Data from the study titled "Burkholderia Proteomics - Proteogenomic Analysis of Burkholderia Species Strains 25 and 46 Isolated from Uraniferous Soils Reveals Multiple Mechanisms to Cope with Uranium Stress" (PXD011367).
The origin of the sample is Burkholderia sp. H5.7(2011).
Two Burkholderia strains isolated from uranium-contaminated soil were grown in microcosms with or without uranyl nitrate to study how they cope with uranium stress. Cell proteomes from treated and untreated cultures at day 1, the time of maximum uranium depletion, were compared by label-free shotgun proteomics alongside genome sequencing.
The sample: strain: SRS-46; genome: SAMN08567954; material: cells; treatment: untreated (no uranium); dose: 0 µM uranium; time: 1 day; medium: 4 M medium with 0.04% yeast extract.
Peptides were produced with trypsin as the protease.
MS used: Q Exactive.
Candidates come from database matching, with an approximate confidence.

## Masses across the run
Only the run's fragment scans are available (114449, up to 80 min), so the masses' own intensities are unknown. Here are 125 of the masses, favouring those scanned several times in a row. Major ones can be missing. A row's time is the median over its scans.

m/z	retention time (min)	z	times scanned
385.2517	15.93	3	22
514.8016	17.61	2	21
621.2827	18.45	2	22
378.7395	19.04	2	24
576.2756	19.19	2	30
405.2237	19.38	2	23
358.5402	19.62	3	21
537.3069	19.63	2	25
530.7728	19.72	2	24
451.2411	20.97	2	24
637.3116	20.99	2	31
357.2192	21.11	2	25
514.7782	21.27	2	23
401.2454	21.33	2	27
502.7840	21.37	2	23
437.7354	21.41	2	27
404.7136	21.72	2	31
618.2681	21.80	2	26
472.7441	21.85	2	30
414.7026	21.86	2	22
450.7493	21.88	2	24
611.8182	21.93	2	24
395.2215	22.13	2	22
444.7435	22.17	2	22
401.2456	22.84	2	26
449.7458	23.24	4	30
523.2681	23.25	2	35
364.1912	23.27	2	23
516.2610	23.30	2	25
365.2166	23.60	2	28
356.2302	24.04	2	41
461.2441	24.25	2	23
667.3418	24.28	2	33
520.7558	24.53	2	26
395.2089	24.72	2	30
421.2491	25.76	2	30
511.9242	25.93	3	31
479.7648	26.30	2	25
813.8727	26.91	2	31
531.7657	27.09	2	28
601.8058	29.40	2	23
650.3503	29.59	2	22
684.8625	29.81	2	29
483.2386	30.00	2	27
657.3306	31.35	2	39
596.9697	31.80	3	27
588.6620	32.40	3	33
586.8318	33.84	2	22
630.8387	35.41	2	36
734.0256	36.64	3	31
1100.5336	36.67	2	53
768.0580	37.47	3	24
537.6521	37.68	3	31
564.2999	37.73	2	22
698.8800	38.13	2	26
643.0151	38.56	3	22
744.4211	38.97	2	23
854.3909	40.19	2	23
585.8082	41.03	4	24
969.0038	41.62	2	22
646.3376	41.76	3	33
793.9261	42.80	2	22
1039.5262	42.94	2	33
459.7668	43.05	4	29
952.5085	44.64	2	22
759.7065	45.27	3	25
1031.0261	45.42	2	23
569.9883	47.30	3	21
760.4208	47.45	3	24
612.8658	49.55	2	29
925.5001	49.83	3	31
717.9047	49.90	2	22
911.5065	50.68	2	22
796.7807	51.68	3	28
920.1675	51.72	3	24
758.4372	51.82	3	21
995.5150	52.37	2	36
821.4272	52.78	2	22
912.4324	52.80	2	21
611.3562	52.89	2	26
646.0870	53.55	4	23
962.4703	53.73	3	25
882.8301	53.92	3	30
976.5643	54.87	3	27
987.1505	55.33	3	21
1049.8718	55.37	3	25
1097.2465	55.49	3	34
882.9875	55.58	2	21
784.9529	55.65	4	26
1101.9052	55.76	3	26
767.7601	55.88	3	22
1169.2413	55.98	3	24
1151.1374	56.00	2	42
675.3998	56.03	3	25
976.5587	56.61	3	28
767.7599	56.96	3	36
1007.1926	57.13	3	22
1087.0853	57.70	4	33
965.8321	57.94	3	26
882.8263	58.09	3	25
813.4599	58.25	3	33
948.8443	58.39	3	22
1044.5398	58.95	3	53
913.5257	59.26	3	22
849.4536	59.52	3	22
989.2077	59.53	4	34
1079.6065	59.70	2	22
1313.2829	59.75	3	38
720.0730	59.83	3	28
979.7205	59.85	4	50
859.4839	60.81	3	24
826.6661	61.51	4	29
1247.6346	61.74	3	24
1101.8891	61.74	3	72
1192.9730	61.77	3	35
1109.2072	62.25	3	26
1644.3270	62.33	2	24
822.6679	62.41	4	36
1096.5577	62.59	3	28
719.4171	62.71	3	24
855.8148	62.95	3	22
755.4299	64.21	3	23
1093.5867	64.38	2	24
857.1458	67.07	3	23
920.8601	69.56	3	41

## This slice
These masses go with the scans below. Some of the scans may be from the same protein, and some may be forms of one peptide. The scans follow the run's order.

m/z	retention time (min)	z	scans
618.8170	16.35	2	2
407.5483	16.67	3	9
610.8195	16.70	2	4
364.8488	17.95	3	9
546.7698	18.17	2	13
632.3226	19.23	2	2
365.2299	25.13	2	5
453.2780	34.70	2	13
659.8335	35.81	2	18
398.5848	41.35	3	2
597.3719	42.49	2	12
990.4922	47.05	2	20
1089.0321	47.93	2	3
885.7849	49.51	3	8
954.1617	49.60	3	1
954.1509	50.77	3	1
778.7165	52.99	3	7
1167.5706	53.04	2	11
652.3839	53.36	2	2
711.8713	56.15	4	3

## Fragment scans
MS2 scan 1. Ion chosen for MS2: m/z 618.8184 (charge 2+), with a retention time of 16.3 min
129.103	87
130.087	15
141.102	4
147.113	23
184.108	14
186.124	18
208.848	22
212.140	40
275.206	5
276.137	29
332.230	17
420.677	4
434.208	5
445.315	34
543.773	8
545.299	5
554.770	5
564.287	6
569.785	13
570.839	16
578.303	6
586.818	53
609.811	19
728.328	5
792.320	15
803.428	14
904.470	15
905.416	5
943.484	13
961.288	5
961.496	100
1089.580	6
Best hit: M[Oxidation]KGTNEDLGKK
Reliability: very strong
Protein: Succinate--CoA ligase [ADP-forming] subunit beta (sucC, A0ABN5CS22, Burkholderia cepacia)
Peak assignments: y1-H2O = 129.103 | y1-NH3 = 130.087 | y1 = 147.113 | int KG = 186.124 | b2-CH4SO = 212.140 | y2 = 275.206 | b2 = 276.137 | y3 = 332.230 | b4 = 434.208 | y4 = 445.315 | y10^2 = 545.299 | p-CH4SO^2 = 586.818 | p-H2O^2 = 609.811 | b7 = 792.320 | y7 = 803.428 | y8 = 904.470 | b8 = 905.416 | y9-H2O = 943.484 | y9 = 961.496 | y10 = 1089.580

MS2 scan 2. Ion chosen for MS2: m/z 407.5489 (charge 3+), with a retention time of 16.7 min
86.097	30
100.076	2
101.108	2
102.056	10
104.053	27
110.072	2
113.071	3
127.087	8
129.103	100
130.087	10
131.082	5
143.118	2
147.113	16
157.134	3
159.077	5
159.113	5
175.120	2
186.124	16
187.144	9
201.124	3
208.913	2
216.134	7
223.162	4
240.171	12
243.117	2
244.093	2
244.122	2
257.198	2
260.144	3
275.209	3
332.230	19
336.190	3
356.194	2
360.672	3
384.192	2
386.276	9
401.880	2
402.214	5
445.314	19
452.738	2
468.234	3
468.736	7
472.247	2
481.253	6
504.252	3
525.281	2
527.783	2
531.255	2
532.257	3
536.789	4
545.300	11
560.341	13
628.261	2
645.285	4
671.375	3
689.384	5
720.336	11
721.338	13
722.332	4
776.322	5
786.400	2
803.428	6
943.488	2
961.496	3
Against scan 1, this peptide measures about 16.00 Da lighter. The peaks in common include that scan's y1, y2, y3, y4, y7, y9 and y10^2. Moved by the same mass: that scan's b2 to 260.144, b7 to 776.322.
Best hit: MKGTNEDLGKK
Reliability: very strong
Protein: Succinate--CoA ligase [ADP-forming] subunit beta (sucC, A0ABN5CS22, Burkholderia cepacia)
Peak assignments: immonium L/I = 86.097 | immonium K = 101.108 | immonium E = 102.056 | immonium M = 104.053 | y1-H2O = 129.103 | y1-NH3 = 130.087 | int GT-CO = 131.082 | y1 = 147.113 | int GT = 159.077 | int KG = 186.124 | y4^2 = 223.162 | b2-NH3 = 243.117 | int NE = 244.093 | y2-H2O = 257.198 | b2 = 260.144 | y2 = 275.209 | y3 = 332.230 | y6-H2O^2 = 336.190 | y7^2 = 402.214 | y4 = 445.314 | y8^2 = 452.738 | y9-H2O^2 = 472.247 | y9^2 = 481.253 | b5 = 532.257 | y10-NH3^2 = 536.789 | y10^2 = 545.300 | y5 = 560.341 | y6-H2O = 671.375 | y6 = 689.384 | b7 = 776.322 | y7-NH3 = 786.400 | y7 = 803.428 | y9-H2O = 943.488 | y9 = 961.496

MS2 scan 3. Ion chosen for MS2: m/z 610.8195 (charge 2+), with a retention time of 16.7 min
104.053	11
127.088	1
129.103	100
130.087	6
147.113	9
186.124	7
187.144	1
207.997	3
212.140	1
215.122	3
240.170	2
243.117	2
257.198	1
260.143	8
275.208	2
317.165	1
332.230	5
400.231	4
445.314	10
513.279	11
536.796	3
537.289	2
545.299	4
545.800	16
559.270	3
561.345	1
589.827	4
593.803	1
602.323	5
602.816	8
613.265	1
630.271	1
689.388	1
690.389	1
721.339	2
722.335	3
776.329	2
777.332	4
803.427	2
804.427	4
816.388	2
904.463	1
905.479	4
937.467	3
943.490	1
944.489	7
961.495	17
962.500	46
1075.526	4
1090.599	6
The same neutral mass as scan 2, at another charge and at about the same time. Recurring here: that scan's y1, y2, y3, y4, y6, y7, y9 and y10^2.
Best hit: MKGTNEDLGKK
Reliability: very strong
Protein: Succinate--CoA ligase [ADP-forming] subunit beta (sucC, A0ABN5CS22, Burkholderia cepacia)
Peak assignments: immonium M = 104.053 | y1-H2O = 129.103 | y1-NH3 = 130.087 | y1 = 147.113 | b2-NH3 = 243.117 | y2-H2O = 257.198 | b2 = 260.143 | y2 = 275.208 | b3 = 317.165 | y3 = 332.230 | y4 = 445.314 | y10^2 = 545.299 | y6 = 689.388 | b7 = 776.329 | y7 = 803.427 | y9-H2O = 943.490 | y9 = 961.495

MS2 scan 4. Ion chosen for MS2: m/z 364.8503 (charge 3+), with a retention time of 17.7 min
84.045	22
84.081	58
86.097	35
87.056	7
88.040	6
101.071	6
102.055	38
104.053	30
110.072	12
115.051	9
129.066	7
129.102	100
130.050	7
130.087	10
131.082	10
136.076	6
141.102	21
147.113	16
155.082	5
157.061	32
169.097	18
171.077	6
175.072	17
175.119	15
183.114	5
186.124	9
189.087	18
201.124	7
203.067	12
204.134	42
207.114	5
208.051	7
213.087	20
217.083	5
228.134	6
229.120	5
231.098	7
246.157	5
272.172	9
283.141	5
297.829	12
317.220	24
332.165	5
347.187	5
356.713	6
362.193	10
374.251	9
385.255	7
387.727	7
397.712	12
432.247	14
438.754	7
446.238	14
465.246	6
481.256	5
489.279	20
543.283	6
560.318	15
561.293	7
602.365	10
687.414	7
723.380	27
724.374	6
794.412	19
Compared with scan 3, the neutral mass is about 128.10 Da lighter. Shared peaks include scan 3's y1. Shifted by that mass, divided by the ion's charge: that scan's y3 to 204.134 (y2 here), y4 to 317.220 (y3 here), y6 to 561.293 (y5 here), y10^2 to 481.256 (y9^2 here).
Best hit: MKGTNEDLGK
Reliability: very strong
Protein: Succinate--CoA ligase [ADP-forming] subunit beta (sucC, A0ABN5CS22, Burkholderia cepacia)
Peak assignments: immonium E-H2O = 84.045 | immonium K-NH3 = 84.081 | immonium L/I = 86.097 | immonium N = 87.056 | immonium D = 88.040 | immonium E = 102.055 | immonium M = 104.053 | y1-H2O = 129.102 | y1-NH3 = 130.087 | y1 = 147.113 | y2-H2O = 186.124 | y2 = 204.134 | y3 = 317.220 | y4 = 432.247 | y9^2 = 481.256 | y5-H2O = 543.283 | y5 = 561.293

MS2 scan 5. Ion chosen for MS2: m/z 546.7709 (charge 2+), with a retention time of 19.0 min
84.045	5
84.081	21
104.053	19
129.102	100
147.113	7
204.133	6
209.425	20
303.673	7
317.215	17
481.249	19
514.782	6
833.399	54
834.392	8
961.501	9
Same neutral mass as scan 4, in a different charge state. Recurring here: that scan's y1, y2, y3 and y9^2.
Best hit: MKGTNEDLGK
Reliability: very strong
Protein: Succinate--CoA ligase [ADP-forming] subunit beta (sucC, A0ABN5CS22, Burkholderia cepacia)
Peak assignments: immonium E-H2O = 84.045 | immonium K-NH3 = 84.081 | immonium M = 104.053 | y1-H2O = 129.102 | y1 = 147.113 | y2 = 204.133 | y3 = 317.215 | y9^2 = 481.249 | y8 = 833.399 | y9 = 961.501

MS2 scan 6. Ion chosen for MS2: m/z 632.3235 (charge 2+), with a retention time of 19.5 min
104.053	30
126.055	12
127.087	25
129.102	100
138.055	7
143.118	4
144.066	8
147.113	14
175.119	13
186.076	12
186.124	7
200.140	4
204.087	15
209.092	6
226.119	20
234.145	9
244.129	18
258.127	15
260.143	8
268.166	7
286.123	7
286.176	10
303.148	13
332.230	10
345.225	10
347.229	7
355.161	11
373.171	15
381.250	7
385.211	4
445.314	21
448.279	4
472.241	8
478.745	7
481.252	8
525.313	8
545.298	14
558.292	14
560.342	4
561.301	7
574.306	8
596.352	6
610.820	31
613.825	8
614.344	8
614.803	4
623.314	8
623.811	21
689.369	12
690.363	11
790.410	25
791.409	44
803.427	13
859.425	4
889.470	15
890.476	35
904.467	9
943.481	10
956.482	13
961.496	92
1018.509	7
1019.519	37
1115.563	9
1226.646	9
Compared with scan 2, the neutral mass is about 43.01 Da heavier. Shared peaks include scan 2's y1, y3, y4, y5, y7, y9 and y9^2. Moved by the same mass: that scan's b2 to 303.148.
Best hit: MK[Carbamyl]GTNEDLGKK
Reliability: moderate
Could also be: [Carbamyl]-MKGTNEDLGKK, very weak
The site of the modification is ambiguous.
Protein: Succinate--CoA ligase [ADP-forming] subunit beta (sucC, A0ABN5CS22, Burkholderia cepacia)
Peak assignments, taking the likeliest candidate: immonium M = 104.053 | y1-H2O = 129.102 | y1 = 147.113 | b2-NH3 = 286.123 | b2 = 303.148 | y3 = 332.230 | y4 = 445.314 | y9-H2O^2 = 472.241 | y9^2 = 481.252 | y10-NH3^2 = 558.292 | y5 = 560.342 | p-H2O^2 = 623.314 | p-NH3^2 = 623.811 | y7 = 803.427 | y8 = 904.467 | y9-H2O = 943.481 | y9 = 961.496 | y10-NH3 = 1115.563

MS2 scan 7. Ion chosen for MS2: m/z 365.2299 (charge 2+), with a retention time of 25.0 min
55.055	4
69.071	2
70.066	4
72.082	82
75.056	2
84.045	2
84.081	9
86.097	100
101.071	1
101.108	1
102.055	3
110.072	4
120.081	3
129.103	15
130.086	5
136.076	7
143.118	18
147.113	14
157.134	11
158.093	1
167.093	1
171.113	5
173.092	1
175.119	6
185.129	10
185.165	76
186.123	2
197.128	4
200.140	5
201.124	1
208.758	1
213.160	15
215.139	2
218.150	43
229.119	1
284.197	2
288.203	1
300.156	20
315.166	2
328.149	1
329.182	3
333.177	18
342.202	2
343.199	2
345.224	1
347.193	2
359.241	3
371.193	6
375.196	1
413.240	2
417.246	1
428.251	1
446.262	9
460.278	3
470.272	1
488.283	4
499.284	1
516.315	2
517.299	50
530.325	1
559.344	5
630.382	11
Best hit: VIALDAK
Reliability: strong
Protein: Succinate--CoA ligase [ADP-forming] subunit beta (sucC, A0ABN5CS22, Burkholderia cepacia)
Peak assignments: immonium V = 72.082 | immonium K-NH3 = 84.081 | immonium L/I = 86.097 | immonium K = 101.108 | y1-H2O = 129.103 | y1-NH3 = 130.086 | y1 = 147.113 | int IA-CO = 157.134 | int IA = 185.129 | a2 = 185.165 | y2-H2O = 200.140 | y2-NH3 = 201.124 | b2 = 213.160 | y2 = 218.150 | int LD = 229.119 | b3 = 284.197 | int ALD = 300.156 | y3-H2O = 315.166 | y3 = 333.177 | int ALDA = 371.193 | int IALD = 413.240 | y4-H2O = 428.251 | y4 = 446.262 | y5-H2O = 499.284 | y5 = 517.299 | y6 = 630.382

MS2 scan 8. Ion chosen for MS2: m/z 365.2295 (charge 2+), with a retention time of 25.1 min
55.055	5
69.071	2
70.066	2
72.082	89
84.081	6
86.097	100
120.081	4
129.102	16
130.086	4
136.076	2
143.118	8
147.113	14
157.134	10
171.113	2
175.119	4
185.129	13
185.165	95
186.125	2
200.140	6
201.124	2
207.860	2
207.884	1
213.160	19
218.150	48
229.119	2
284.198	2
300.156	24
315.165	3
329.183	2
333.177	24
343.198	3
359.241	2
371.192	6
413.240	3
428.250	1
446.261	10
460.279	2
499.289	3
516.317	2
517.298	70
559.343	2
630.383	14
The same precursor as scan 7 and at about the same time. The peaks in common include that scan's b2, b3, y1, y2, y3, y4, y5 and y6.
Best hit: VIALDAK
Reliability: strong
Protein: Succinate--CoA ligase [ADP-forming] subunit beta (sucC, A0ABN5CS22, Burkholderia cepacia)
Peak assignments: immonium V = 72.082 | immonium K-NH3 = 84.081 | immonium L/I = 86.097 | y1-H2O = 129.102 | y1-NH3 = 130.086 | y1 = 147.113 | int IA-CO = 157.134 | int IA = 185.129 | a2 = 185.165 | y2-H2O = 200.140 | y2-NH3 = 201.124 | b2 = 213.160 | y2 = 218.150 | int LD = 229.119 | b3 = 284.198 | int ALD = 300.156 | y3-H2O = 315.165 | y3 = 333.177 | int ALDA = 371.192 | int IALD = 413.240 | y4-H2O = 428.250 | y4 = 446.261 | y5-H2O = 499.289 | y5 = 517.298 | y6 = 630.383

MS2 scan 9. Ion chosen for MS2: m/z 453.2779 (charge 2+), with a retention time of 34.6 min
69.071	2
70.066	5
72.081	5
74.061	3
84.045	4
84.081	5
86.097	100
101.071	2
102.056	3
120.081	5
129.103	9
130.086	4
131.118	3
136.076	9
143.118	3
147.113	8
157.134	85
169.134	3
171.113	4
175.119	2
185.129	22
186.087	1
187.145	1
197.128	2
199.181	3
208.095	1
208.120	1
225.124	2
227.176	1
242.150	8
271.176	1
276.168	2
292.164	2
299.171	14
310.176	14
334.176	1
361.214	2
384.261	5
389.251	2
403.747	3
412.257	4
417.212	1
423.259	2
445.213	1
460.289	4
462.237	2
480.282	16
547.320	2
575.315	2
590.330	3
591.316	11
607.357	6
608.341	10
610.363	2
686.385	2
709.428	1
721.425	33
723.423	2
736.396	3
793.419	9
Best hit: AILQGLYK
Reliability: very strong
Protein: Succinate--CoA ligase [ADP-forming] subunit beta (sucC, A0ABN5CS22, Burkholderia cepacia)
Peak assignments: immonium Q-NH3 = 84.045 | immonium K-NH3 = 84.081 | immonium L/I = 86.097 | immonium Q = 101.071 | y1-H2O = 129.103 | y1-NH3 = 130.086 | immonium Y = 136.076 | y1 = 147.113 | a2 = 157.134 | b2 = 185.129 | int QG = 186.087 | int IL-CO = 199.181 | int IL = 227.176 | int LQ = 242.150 | y2-H2O = 292.164 | int LQG = 299.171 | y2 = 310.176 | int GLY = 334.176 | y6^2 = 361.214 | int ILQG = 412.257 | y3 = 423.259 | int QGLY = 462.237 | y4 = 480.282 | y5-NH3 = 591.316 | y5 = 608.341 | y6 = 721.425
Another precursor seems to contribute: LGEFALTR [z=2] - b2 = 171.113 | y1 = 175.119 | y2 = 276.168 | y3 = 389.251 | y4 = 460.289 | y5 = 607.357 | y6 = 736.396 | y7 = 793.419

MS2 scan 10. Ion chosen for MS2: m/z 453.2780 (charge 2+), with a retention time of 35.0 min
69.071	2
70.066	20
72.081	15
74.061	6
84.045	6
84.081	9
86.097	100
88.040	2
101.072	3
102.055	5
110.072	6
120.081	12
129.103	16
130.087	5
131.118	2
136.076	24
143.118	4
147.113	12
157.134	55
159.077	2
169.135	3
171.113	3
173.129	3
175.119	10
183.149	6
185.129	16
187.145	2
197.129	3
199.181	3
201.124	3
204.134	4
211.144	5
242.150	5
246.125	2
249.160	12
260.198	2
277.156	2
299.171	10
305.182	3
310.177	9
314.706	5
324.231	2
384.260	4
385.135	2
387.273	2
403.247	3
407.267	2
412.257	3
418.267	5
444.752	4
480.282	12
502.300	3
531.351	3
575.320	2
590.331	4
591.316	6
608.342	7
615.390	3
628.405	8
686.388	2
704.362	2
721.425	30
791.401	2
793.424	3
The same precursor as scan 9 and at about the same time. Recurring here: scan 9's b2, y1, y2, y4, y5 and y6.
Best hit: AILQGLYK
Reliability: very strong
Protein: Succinate--CoA ligase [ADP-forming] subunit beta (sucC, A0ABN5CS22, Burkholderia cepacia)
Peak assignments: immonium Q-NH3 = 84.045 | immonium K-NH3 = 84.081 | immonium L/I = 86.097 | immonium Q = 101.072 | y1-H2O = 129.103 | y1-NH3 = 130.087 | immonium Y = 136.076 | int GL-CO = 143.118 | y1 = 147.113 | a2 = 157.134 | int GL = 171.113 | b2 = 185.129 | int LQ = 242.150 | int LY-CO = 249.160 | int LY = 277.156 | int LQG = 299.171 | y2 = 310.177 | int ILQG = 412.257 | y4 = 480.282 | y5-NH3 = 591.316 | y5 = 608.342 | y6 = 721.425

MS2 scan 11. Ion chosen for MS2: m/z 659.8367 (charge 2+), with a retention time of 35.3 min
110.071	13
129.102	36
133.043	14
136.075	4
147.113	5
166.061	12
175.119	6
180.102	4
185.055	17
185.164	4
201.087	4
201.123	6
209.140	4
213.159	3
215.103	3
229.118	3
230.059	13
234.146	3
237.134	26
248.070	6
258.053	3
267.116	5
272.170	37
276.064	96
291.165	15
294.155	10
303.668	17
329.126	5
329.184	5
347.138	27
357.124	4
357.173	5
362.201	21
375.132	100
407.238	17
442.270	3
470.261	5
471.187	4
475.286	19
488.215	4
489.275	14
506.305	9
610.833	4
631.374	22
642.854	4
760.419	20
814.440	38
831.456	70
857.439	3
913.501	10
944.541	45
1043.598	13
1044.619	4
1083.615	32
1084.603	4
Best hit: C[Carbamidomethyl]DVIAEGVIAGSK
Reliability: very strong
Protein: Succinate--CoA ligase [ADP-forming] subunit beta (sucC, A0ABN5CS22, Burkholderia cepacia)
Peak assignments: y1-H2O = 129.102 | a1 = 133.043 | y1 = 147.113 | int VI-CO = 185.164 | int AE = 201.087 | int VI = 213.159 | int DV = 215.103 | y2 = 234.146 | a2 = 248.070 | b2-H2O = 258.053 | b2 = 276.064 | y3 = 291.165 | a3 = 347.138 | b3-H2O = 357.124 | int AEGV = 357.173 | y4 = 362.201 | b3 = 375.132 | y5 = 475.286 | b4 = 488.215 | y7 = 631.374 | y8 = 760.419 | y9 = 831.456 | y10 = 944.541 | y11 = 1043.598

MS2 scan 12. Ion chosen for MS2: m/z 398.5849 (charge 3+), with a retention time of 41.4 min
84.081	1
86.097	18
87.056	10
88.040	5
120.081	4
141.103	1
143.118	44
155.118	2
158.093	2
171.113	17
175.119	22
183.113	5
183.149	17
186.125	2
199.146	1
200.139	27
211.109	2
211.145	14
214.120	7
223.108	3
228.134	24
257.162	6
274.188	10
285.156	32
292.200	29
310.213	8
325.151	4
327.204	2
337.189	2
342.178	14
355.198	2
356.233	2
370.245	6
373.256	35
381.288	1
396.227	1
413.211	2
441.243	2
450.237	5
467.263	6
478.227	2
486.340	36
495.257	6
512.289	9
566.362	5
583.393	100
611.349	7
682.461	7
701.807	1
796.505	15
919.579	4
Best hit: AVNLNVPLVVR
Reliability: very strong
Protein: Succinate--CoA ligase [ADP-forming] subunit beta (sucC, A0ABN5CS22, Burkholderia cepacia)
Peak assignments: immonium L/I = 86.097 | immonium N = 87.056 | a2 = 143.118 | y1-NH3 = 158.093 | b2 = 171.113 | y1 = 175.119 | int PL-CO = 183.149 | int VN-CO = 186.125 | int VV = 199.146 | int NL-CO = 200.139 | int PL = 211.145 | int VN = 214.120 | int NL = 228.134 | a3 = 257.162 | y2 = 274.188 | b3 = 285.156 | y5^2 = 292.200 | int VPL = 310.213 | int VNL = 327.204 | int NLN = 342.178 | y3-NH3 = 356.233 | y3 = 373.256 | int VNLN = 441.243 | y4 = 486.340 | b5-NH3 = 495.257 | y5-NH3 = 566.362 | y5 = 583.393 | b6 = 611.349 | y6 = 682.461 | y7 = 796.505

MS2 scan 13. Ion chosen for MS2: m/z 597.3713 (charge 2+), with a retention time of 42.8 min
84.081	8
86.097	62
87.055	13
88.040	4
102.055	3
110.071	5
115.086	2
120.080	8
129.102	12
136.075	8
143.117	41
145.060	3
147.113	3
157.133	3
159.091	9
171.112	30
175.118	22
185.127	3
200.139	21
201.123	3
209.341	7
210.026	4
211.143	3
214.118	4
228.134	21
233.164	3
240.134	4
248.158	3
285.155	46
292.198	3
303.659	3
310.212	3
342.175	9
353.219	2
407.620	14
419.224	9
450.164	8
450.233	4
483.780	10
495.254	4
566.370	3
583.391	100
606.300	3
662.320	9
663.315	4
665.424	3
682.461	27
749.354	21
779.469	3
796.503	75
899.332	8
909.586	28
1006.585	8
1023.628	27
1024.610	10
The same neutral mass as scan 12, in a different charge state. The peaks in common include that scan's b2, b3, y1, y5, y5^2, y6 and y7.
Best hit: AVNLNVPLVVR
Reliability: very strong
Protein: Succinate--CoA ligase [ADP-forming] subunit beta (sucC, A0ABN5CS22, Burkholderia cepacia)
Peak assignments: immonium L/I = 86.097 | immonium N = 87.055 | a2 = 143.117 | b2 = 171.112 | y1 = 175.118 | int NL-CO = 200.139 | int PL = 211.143 | int VN = 214.118 | int NL = 228.134 | b3 = 285.155 | y5^2 = 292.198 | int VPL = 310.212 | int NLN = 342.175 | b5-NH3 = 495.254 | y5-NH3 = 566.370 | y5 = 583.391 | y6 = 682.461 | y7-NH3 = 779.469 | y7 = 796.503 | y8 = 909.586 | y9 = 1023.628

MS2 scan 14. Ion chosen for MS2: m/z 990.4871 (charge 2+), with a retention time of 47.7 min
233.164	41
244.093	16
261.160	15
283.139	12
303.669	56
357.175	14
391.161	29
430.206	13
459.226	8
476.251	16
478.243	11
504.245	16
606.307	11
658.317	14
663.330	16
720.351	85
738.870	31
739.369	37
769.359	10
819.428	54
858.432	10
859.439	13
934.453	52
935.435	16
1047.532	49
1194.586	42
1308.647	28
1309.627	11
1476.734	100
Best hit: LFGGEPANFLDVGGGATTEK
Reliability: very strong
Protein: Succinate--CoA ligase [ADP-forming] subunit beta (sucC, A0ABN5CS22, Burkholderia cepacia)
Peak assignments: a2 = 233.164 | int GGE = 244.093 | b2 = 261.160 | int PAN = 283.139 | int FGGE = 391.161 | int PANF = 430.206 | a5 = 476.251 | b5 = 504.245 | y6 = 606.307 | int PANFLD = 658.317 | y7 = 663.330 | y8 = 720.351 | y15^2 = 738.870 | y15^2 iso1 = 739.369 | b8-NH3 = 769.359 | y9 = 819.428 | y10 = 934.453 | y11 = 1047.532 | y12 = 1194.586 | y13 = 1308.647 | y15 = 1476.734

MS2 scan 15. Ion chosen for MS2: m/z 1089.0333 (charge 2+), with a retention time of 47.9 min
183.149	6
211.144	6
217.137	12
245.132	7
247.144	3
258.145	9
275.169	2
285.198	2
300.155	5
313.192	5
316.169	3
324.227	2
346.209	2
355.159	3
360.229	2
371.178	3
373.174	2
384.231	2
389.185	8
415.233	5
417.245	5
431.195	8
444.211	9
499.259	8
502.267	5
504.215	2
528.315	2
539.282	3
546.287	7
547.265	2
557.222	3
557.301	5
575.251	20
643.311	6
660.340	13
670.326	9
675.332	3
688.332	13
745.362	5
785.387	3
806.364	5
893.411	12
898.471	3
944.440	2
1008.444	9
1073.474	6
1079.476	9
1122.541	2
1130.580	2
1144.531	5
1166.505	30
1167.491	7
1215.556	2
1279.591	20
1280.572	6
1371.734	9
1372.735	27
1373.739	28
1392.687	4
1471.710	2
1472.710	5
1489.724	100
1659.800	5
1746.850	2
Best hit: MLADSGLPIISADSMEEAAQK
Reliability: very strong
Protein: Succinate--CoA ligase [ADP-forming] subunit beta (sucC, A0ABN5CS22, Burkholderia cepacia)
Peak assignments: int LP-CO = 183.149 | int LP = 211.144 | a2 = 217.137 | b2 = 245.132 | y2-NH3 = 258.145 | y2 = 275.169 | int LAD = 300.155 | b3 = 316.169 | int LPI = 324.227 | y3 = 346.209 | int DSGL = 373.174 | y4 = 417.245 | b4 = 431.195 | y5 = 546.287 | b6 = 575.251 | a7 = 660.340 | b7-H2O = 670.326 | y6 = 675.332 | b7 = 688.332 | y14^2 = 745.362 | b8 = 785.387 | y7 = 806.364 | y8 = 893.411 | b9 = 898.471 | y9 = 1008.444 | y10 = 1079.476 | y11 = 1166.505 | y12 = 1279.591 | y13 = 1392.687 | y14-H2O = 1471.710 | y14-NH3 = 1472.710 | y14 = 1489.724 | y16 = 1659.800 | y17 = 1746.850

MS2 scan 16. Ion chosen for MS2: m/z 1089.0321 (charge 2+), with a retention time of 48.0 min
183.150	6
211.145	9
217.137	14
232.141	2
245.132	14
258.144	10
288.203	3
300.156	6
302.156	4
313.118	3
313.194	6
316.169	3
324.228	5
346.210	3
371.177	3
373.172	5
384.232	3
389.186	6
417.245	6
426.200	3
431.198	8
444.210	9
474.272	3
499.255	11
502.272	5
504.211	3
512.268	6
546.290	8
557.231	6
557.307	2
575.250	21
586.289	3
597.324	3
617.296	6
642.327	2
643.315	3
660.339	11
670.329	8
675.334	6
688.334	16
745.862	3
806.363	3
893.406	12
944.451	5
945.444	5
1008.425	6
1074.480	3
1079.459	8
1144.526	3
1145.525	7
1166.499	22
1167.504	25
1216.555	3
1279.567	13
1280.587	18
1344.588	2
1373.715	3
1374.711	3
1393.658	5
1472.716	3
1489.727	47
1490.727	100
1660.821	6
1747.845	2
Same precursor as scan 15 and at about the same time. The peaks in common include scan 15's y6, y7, y8, y9, y10, y11, y12 and y14.
Best hit: MLADSGLPIISADSMEEAAQK
Reliability: very strong
Protein: Succinate--CoA ligase [ADP-forming] subunit beta (sucC, A0ABN5CS22, Burkholderia cepacia)
Peak assignments: int LP-CO = 183.150 | int LP = 211.145 | a2 = 217.137 | b2 = 245.132 | y2-NH3 = 258.144 | int LAD = 300.156 | b3 = 316.169 | int LPI = 324.228 | y3 = 346.210 | int DSGL = 373.172 | y4 = 417.245 | b4 = 431.198 | y5 = 546.290 | b6-H2O = 557.231 | b6 = 575.250 | int PIISAD = 597.324 | a7 = 660.339 | b7-H2O = 670.329 | y6 = 675.334 | b7 = 688.334 | y7 = 806.363 | y8 = 893.406 | y9 = 1008.425 | y10 = 1079.459 | y11 = 1166.499 | y11 iso1 = 1167.504 | y12 = 1279.567 | y14-NH3 = 1472.716 | y14 = 1489.727

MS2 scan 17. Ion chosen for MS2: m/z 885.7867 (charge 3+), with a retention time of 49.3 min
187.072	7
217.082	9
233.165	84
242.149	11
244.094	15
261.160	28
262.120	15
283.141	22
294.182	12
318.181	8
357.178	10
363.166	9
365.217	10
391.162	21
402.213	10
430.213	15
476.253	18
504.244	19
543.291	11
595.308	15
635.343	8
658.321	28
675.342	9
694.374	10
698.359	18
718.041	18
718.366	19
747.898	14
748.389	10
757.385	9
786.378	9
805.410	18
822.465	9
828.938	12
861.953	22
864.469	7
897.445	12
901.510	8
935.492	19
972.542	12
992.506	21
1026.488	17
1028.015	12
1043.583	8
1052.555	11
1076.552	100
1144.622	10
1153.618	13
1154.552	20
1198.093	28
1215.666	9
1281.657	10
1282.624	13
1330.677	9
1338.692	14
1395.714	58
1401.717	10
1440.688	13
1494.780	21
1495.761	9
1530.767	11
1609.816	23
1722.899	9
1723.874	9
Relative to scan 14, this peptide measures about 675.38 Da heavier. The peaks in common include scan 14's b2 and b5. Moved by the same mass: scan 14's y6 to 1281.657 (y12 here), y7 to 1338.692 (y13 here), y8 to 1395.714 (y14 here), y9 to 1494.780 (y15 here), y10 to 1609.816 (y16 here).
Best hit: LFGGEPANFLDVGGGATTEKVTEAFK
Reliability: very strong
Protein: Succinate--CoA ligase [ADP-forming] subunit beta (sucC, A0ABN5CS22, Burkholderia cepacia)
Peak assignments: int GE = 187.072 | a2 = 233.165 | int GGE = 244.094 | b2 = 261.160 | int NF = 262.120 | int PAN = 283.141 | y2 = 294.182 | b3 = 318.181 | y3 = 365.217 | int FGGE = 391.162 | y8^2 = 476.253 | b5 = 504.244 | int PANFL = 543.291 | y5 = 595.308 | int PANFLD = 658.321 | y6 = 694.374 | y14^2 = 698.359 | y15^2 = 747.898 | b8 = 786.378 | y16^2 = 805.410 | y7 = 822.465 | y17^2 = 861.953 | y18^2 = 935.492 | y19^2 = 992.506 | y20^2 = 1028.015 | y9 = 1052.555 | y21^2 = 1076.552 | y10 = 1153.618 | y24^2 = 1198.093 | y12 = 1281.657 | y13 = 1338.692 | y14 = 1395.714 | y15 = 1494.780 | y16 = 1609.816 | y17 = 1722.899

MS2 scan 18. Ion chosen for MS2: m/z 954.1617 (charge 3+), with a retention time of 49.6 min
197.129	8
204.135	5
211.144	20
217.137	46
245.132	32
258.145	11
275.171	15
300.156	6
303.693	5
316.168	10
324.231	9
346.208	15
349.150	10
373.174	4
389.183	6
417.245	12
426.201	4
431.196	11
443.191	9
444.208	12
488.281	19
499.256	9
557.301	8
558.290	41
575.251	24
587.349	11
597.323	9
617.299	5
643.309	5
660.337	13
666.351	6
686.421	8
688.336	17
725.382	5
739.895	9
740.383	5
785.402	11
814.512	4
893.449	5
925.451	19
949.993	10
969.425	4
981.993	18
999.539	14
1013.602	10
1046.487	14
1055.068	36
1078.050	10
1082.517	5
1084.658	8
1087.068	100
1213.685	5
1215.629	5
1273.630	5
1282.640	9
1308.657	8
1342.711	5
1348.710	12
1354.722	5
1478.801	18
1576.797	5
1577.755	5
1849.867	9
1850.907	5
Relative to scan 15, the neutral mass is about 683.41 Da heavier. Shared peaks include scan 15's b2, b3, b4, b6 and b7. Moved by the same mass, divided by the ion's charge: scan 15's y8 to 1576.797 (y16 here), y14^2 to 1087.068 (y22^2 here).
Best hit: MLADSGLPIISADSM[Oxidation]EEAAQKVVAAAAGK
Reliability: very strong
Protein: Succinate--CoA ligase [ADP-forming] subunit beta (sucC, A0ABN5CS22, Burkholderia cepacia)
Peak assignments: y2 = 204.135 | int LP = 211.144 | a2 = 217.137 | b2 = 245.132 | y3-NH3 = 258.145 | y3 = 275.171 | int LAD = 300.156 | b3 = 316.168 | y4 = 346.208 | int DSGL = 373.174 | y5 = 417.245 | b4 = 431.196 | y6 = 488.281 | b6 = 575.251 | y7 = 587.349 | int PIISAD = 597.323 | a7 = 660.337 | y8 = 686.421 | b7 = 688.336 | y9 = 814.512 | y19-CH4SO^2 = 893.449 | y19^2 = 925.451 | y20-CH4SO^2 = 949.993 | y20^2 = 981.993 | y11 = 1013.602 | y22-CH4SO^2 = 1055.068 | y22-H2O^2 = 1078.050 | y12 = 1084.658 | y22^2 = 1087.068 | y13 = 1213.685 | y25^2 = 1215.629 | y27^2 = 1308.657 | y14 = 1342.711 | y16 = 1576.797 | y19 = 1849.867
Another precursor seems to contribute: GYQISQYEIPVVQGGQITIQVPANEK [z=3] - b3 = 349.150 | y5 = 558.290 | b8 = 969.425 | y9 = 999.539 | b9 = 1082.517 | y13 = 1354.722

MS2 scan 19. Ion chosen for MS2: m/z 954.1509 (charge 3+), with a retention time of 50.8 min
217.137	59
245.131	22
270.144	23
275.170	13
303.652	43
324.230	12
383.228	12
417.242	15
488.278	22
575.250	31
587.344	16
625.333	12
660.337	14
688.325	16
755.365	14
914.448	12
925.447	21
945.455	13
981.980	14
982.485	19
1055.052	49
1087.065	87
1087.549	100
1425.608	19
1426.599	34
The same precursor as scan 18. Shared peaks include scan 18's b7, y3, y5, y6, y7, y19^2, y20^2 and y22^2.
Best hit: MLADSGLPIISADSM[Oxidation]EEAAQKVVAAAAGK
Reliability: strong
Protein: Succinate--CoA ligase [ADP-forming] subunit beta (sucC, A0ABN5CS22, Burkholderia cepacia)
Peak assignments: a2 = 217.137 | b2 = 245.131 | y3 = 275.170 | y5 = 417.242 | y6 = 488.278 | b6 = 575.250 | y7 = 587.344 | a7 = 660.337 | b7 = 688.325 | y19^2 = 925.447 | y20^2 = 981.980 | y20^2 iso1 = 982.485 | y22-CH4SO^2 = 1055.052 | y22^2 = 1087.065

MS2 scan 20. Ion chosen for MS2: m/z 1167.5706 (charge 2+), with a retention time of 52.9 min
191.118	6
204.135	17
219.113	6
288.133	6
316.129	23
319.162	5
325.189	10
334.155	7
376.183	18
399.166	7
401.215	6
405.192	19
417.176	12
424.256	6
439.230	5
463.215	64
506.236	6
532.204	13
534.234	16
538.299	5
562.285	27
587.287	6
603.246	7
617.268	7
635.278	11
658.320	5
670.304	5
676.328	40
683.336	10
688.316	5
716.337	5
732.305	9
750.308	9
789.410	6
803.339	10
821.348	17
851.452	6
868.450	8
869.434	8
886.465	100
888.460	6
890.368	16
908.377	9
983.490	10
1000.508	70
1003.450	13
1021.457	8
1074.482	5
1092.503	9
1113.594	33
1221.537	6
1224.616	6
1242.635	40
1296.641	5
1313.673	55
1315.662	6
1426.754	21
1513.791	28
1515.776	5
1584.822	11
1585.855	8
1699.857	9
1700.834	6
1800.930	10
Best hit: AFWETDASLAEINPLNVSGDGK
Reliability: very strong
Protein: Succinate--CoA ligase [ADP-forming] subunit beta (sucC, A0ABN5CS22, Burkholderia cepacia)
Peak assignments: a2 = 191.118 | y2 = 204.135 | b2 = 219.113 | int WE-CO = 288.133 | int WE = 316.129 | y3 = 319.162 | int INP = 325.189 | int FW = 334.155 | y4 = 376.183 | int WET-H2O = 399.166 | b3 = 405.192 | int WET = 417.176 | int PLNV = 424.256 | int NPLN = 439.230 | y5 = 463.215 | int WETD = 532.204 | b4 = 534.234 | y6 = 562.285 | b5-H2O = 617.268 | b5 = 635.278 | y7-H2O = 658.320 | y7 = 676.328 | b6-H2O = 732.305 | b6 = 750.308 | y8 = 789.410 | b7-H2O = 803.339 | b7 = 821.348 | y9-H2O = 868.450 | y9-NH3 = 869.434 | y9 = 886.465 | b8-H2O = 890.368 | b8 = 908.377 | y10-NH3 = 983.490 | y10 = 1000.508 | b9-H2O = 1003.450 | b9 = 1021.457 | b10-H2O = 1074.482 | b10 = 1092.503 | y11 = 1113.594 | b11 = 1221.537 | y12-H2O = 1224.616 | y12 = 1242.635 | y13-NH3 = 1296.641 | y13 = 1313.673 | y14 = 1426.754 | y15 = 1513.791 | y16 = 1584.822 | y17 = 1699.857

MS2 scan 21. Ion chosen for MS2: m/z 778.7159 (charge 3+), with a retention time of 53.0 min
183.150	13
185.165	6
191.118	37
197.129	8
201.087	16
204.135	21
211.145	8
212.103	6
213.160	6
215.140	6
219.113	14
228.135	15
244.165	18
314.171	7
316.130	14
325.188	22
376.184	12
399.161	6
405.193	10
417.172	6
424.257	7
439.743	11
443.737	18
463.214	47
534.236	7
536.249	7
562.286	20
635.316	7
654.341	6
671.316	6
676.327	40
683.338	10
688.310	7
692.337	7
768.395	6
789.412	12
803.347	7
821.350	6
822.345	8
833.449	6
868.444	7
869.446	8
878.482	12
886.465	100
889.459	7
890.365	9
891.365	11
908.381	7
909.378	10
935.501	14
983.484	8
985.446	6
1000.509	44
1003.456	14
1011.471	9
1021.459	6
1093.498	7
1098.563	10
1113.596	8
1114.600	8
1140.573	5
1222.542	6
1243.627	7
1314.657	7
Same neutral mass as scan 20, at another charge and at about the same time. Shared peaks include scan 20's y4, y5, y6, y7, y8, y9, y10 and y11.
Best hit: AFWETDASLAEINPLNVSGDGK
Reliability: very strong
Protein: Succinate--CoA ligase [ADP-forming] subunit beta (sucC, A0ABN5CS22, Burkholderia cepacia)
Peak assignments: int PL-CO = 183.150 | a2 = 191.118 | int AE = 201.087 | y2 = 204.135 | int PL = 211.145 | int NP = 212.103 | b2 = 219.113 | int IN = 228.135 | int LAE = 314.171 | int WE = 316.130 | int INP = 325.188 | y4 = 376.184 | b3 = 405.193 | int PLNV = 424.257 | y9^2 = 443.737 | y5 = 463.214 | b4 = 534.236 | y6 = 562.286 | y7 = 676.327 | y8 = 789.412 | b7 = 821.350 | y9-NH3 = 869.446 | y9 = 886.465 | b8-H2O = 890.365 | b8 = 908.381 | y10-NH3 = 983.484 | y10 = 1000.509 | b9-H2O = 1003.456 | b9 = 1021.459 | y11 = 1113.596 | y11 iso1 = 1114.600

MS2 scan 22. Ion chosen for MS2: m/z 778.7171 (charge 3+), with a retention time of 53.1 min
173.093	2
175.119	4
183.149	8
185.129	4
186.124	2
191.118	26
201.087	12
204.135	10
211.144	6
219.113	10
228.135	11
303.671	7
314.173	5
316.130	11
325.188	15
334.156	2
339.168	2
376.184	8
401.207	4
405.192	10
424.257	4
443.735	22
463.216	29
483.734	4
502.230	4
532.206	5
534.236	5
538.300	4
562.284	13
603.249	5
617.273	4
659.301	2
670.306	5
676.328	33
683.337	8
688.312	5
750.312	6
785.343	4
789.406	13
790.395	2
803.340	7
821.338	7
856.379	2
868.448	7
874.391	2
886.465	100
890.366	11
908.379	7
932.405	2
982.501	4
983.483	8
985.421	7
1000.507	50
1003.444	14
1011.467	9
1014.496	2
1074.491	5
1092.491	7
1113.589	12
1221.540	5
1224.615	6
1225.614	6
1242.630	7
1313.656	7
The same neutral mass as scan 20, at another charge and at about the same time. The peaks in common include scan 20's y6, y7, y8, y9, y10, y11, y12 and y13.
Best hit: AFWETDASLAEINPLNVSGDGK
Reliability: very strong
Protein: Succinate--CoA ligase [ADP-forming] subunit beta (sucC, A0ABN5CS22, Burkholderia cepacia)
Peak assignments: int AE-CO = 173.093 | int PL-CO = 183.149 | int LA = 185.129 | y2-H2O = 186.124 | a2 = 191.118 | int AE = 201.087 | y2 = 204.135 | int PL = 211.144 | b2 = 219.113 | int IN = 228.135 | int LAE = 314.173 | int WE = 316.130 | int INP = 325.188 | int FW = 334.156 | y4 = 376.184 | b3 = 405.192 | int PLNV = 424.257 | y9^2 = 443.735 | y5 = 463.216 | int WETD = 532.206 | b4 = 534.236 | y6 = 562.284 | b5-H2O = 617.273 | y7-NH3 = 659.301 | y7 = 676.328 | b6 = 750.312 | y8 = 789.406 | b7-H2O = 803.340 | b7 = 821.338 | y9-H2O = 868.448 | y9 = 886.465 | b8-H2O = 890.366 | b8 = 908.379 | y10-H2O = 982.501 | y10-NH3 = 983.483 | y10 = 1000.507 | b9-H2O = 1003.444 | b10-H2O = 1074.491 | b10 = 1092.491 | y11 = 1113.589 | b11 = 1221.540 | y12-H2O = 1224.615 | y12-NH3 = 1225.614 | y12 = 1242.630 | y13 = 1313.656

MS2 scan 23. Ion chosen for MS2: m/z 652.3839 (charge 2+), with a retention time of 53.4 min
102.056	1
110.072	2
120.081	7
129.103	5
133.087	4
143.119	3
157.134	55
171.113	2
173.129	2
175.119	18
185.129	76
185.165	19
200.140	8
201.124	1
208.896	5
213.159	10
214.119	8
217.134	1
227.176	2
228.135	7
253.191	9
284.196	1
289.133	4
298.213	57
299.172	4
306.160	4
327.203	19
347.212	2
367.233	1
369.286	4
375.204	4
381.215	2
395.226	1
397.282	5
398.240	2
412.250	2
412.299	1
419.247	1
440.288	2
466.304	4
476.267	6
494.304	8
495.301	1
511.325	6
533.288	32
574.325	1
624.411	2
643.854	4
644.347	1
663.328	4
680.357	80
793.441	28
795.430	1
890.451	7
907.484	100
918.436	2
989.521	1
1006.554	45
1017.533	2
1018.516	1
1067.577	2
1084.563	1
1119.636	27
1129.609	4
Best hit: AILVNIFGGIMR
Reliability: very strong
Protein: Succinate--CoA ligase [ADP-forming] subunit beta (sucC, A0ABN5CS22, Burkholderia cepacia)
Peak assignments: immonium F = 120.081 | int GI-CO = 143.119 | a2 = 157.134 | int GI = 171.113 | y1 = 175.119 | b2 = 185.129 | int LV-CO = 185.165 | int NI-CO = 200.140 | int LV = 213.159 | int VN = 214.119 | int IL = 227.176 | int NI = 228.135 | y2-NH3 = 289.133 | b3 = 298.213 | y2 = 306.160 | int LVN = 327.203 | a4 = 369.286 | int NIF = 375.204 | b4 = 397.282 | y3 = 419.247 | int ILVN = 440.288 | y4 = 476.267 | b5 = 511.325 | y5 = 533.288 | b6 = 624.411 | y6-NH3 = 663.328 | y6 = 680.357 | y7 = 793.441 | y8-NH3 = 890.451 | y8 = 907.484 | y9-NH3 = 989.521 | y9 = 1006.554 | y10 = 1119.636

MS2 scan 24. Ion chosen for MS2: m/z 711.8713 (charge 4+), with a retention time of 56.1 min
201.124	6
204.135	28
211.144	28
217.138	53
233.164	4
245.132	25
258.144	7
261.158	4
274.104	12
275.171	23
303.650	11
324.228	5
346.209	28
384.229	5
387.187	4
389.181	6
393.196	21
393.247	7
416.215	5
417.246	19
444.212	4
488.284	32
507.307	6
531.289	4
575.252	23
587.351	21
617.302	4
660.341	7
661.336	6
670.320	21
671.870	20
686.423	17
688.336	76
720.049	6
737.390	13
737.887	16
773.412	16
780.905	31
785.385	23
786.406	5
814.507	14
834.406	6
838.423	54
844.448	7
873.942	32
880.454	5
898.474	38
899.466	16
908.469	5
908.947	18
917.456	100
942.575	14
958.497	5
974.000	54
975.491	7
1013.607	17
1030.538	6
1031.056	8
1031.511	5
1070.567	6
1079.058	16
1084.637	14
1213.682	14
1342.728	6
Against scan 19, this peptide measures about 15.97 Da lighter. Recurring here: that scan's b2, b6, b7, y3, y5, y6 and y7. Shifted by that mass, divided by the ion's charge: that scan's y19^2 to 917.456, y20^2 to 974.000, y22^2 to 1079.058.
Best hit: MLADSGLPIISADSMEEAAQKVVAAAAGK
Reliability: very strong
Protein: Succinate--CoA ligase [ADP-forming] subunit beta (sucC, A0ABN5CS22, Burkholderia cepacia)
Peak assignments: int IS = 201.124 | y2 = 204.135 | int LP = 211.144 | a2 = 217.138 | b2 = 245.132 | y3-NH3 = 258.144 | int ADS = 274.104 | y3 = 275.171 | int LPI = 324.228 | y4 = 346.209 | int LADS = 387.187 | y5 = 417.246 | y6 = 488.284 | y11^2 = 507.307 | b6 = 575.252 | y7 = 587.351 | a7 = 660.341 | b7-H2O = 670.320 | y14^2 = 671.870 | y8 = 686.423 | b7 = 688.336 | y15^2 = 737.390 | y15^2 iso1 = 737.887 | y16^2 = 780.905 | b8 = 785.385 | y9 = 814.507 | y17^2 = 838.423 | y18^2 = 873.942 | b9-H2O = 880.454 | b9 = 898.474 | y19-NH3^2 = 908.947 | y19^2 = 917.456 | y10 = 942.575 | y20^2 = 974.000 | y11 = 1013.607 | y21^2 = 1030.538 | y22-NH3^2 = 1070.567 | y22^2 = 1079.058 | y12 = 1084.637 | y13 = 1213.682 | y14 = 1342.728

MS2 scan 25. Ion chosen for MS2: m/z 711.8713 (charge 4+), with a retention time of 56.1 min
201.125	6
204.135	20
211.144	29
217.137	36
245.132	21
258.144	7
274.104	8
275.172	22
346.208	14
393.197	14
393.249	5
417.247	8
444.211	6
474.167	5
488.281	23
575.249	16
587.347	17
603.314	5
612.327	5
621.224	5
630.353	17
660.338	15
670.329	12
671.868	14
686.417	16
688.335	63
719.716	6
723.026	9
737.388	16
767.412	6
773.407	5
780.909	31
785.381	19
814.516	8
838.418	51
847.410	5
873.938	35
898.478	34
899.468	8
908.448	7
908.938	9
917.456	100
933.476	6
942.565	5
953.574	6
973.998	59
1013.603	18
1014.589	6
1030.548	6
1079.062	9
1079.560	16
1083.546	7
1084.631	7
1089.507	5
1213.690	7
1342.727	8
Same precursor as scan 24 and at about the same time. Recurring here: that scan's y15^2, y16^2, y17^2, y18^2, y19^2, y20^2, y21^2 and y22^2.
Best hit: MLADSGLPIISADSMEEAAQKVVAAAAGK
Reliability: very strong
Protein: Succinate--CoA ligase [ADP-forming] subunit beta (sucC, A0ABN5CS22, Burkholderia cepacia)
Peak assignments: int IS = 201.125 | y2 = 204.135 | int LP = 211.144 | a2 = 217.137 | b2 = 245.132 | y3-NH3 = 258.144 | int ADS = 274.104 | y3 = 275.172 | y4 = 346.208 | y5 = 417.247 | y6 = 488.281 | b6 = 575.249 | y7 = 587.347 | a7 = 660.338 | b7-H2O = 670.329 | y14^2 = 671.868 | y8 = 686.417 | b7 = 688.335 | y22^3 = 719.716 | y15^2 = 737.388 | y16^2 = 780.909 | b8 = 785.381 | y9 = 814.516 | y17^2 = 838.418 | y18^2 = 873.938 | b9 = 898.478 | y19-H2O^2 = 908.448 | y19-NH3^2 = 908.938 | y19^2 = 917.456 | y10 = 942.565 | y20^2 = 973.998 | y11 = 1013.603 | y21^2 = 1030.548 | y22^2 = 1079.062 | y22^2 iso1 = 1079.560 | y12 = 1084.631 | y13 = 1213.690 | y14 = 1342.727

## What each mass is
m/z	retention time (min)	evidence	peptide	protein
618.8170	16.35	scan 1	M[Oxidation]KGTNEDLGKK	sucC
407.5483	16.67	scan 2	MKGTNEDLGKK	sucC
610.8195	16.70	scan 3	MKGTNEDLGKK	sucC
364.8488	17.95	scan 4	MKGTNEDLGK	sucC
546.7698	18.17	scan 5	MKGTNEDLGK	sucC
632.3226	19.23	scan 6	MK[Carbamyl]GTNEDLGKK (site uncertain)	sucC
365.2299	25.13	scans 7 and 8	VIALDAK	sucC
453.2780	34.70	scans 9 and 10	AILQGLYK	sucC
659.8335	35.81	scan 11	C[Carbamidomethyl]DVIAEGVIAGSK	sucC
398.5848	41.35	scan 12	AVNLNVPLVVR	sucC
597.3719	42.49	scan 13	AVNLNVPLVVR	sucC
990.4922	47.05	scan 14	LFGGEPANFLDVGGGATTEK	sucC
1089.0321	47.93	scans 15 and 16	MLADSGLPIISADSMEEAAQK	sucC
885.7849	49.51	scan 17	LFGGEPANFLDVGGGATTEKVTEAFK	sucC
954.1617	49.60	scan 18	MLADSGLPIISADSM[Oxidation]EEAAQKVVAAAAGK	sucC
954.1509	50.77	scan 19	MLADSGLPIISADSM[Oxidation]EEAAQKVVAAAAGK	sucC
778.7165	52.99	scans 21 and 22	AFWETDASLAEINPLNVSGDGK	sucC
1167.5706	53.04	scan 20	AFWETDASLAEINPLNVSGDGK	sucC
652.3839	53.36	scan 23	AILVNIFGGIMR	sucC
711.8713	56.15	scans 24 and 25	MLADSGLPIISADSMEEAAQKVVAAAAGK	sucC

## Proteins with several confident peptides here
- Scans 1, 2, 3, 4, 5, 6, 7, 8, 9, 10, 11, 12, 13, 14, 15, 16, 17, 18, 19, 20, 21, 22, 23, 24 and 25: 12 peptides of Succinate--CoA ligase [ADP-forming] subunit beta (sucC, A0ABN5CS22, Burkholderia cepacia). These scans cover residues 179-215, 278-303 and 313-388 of its 388 residues.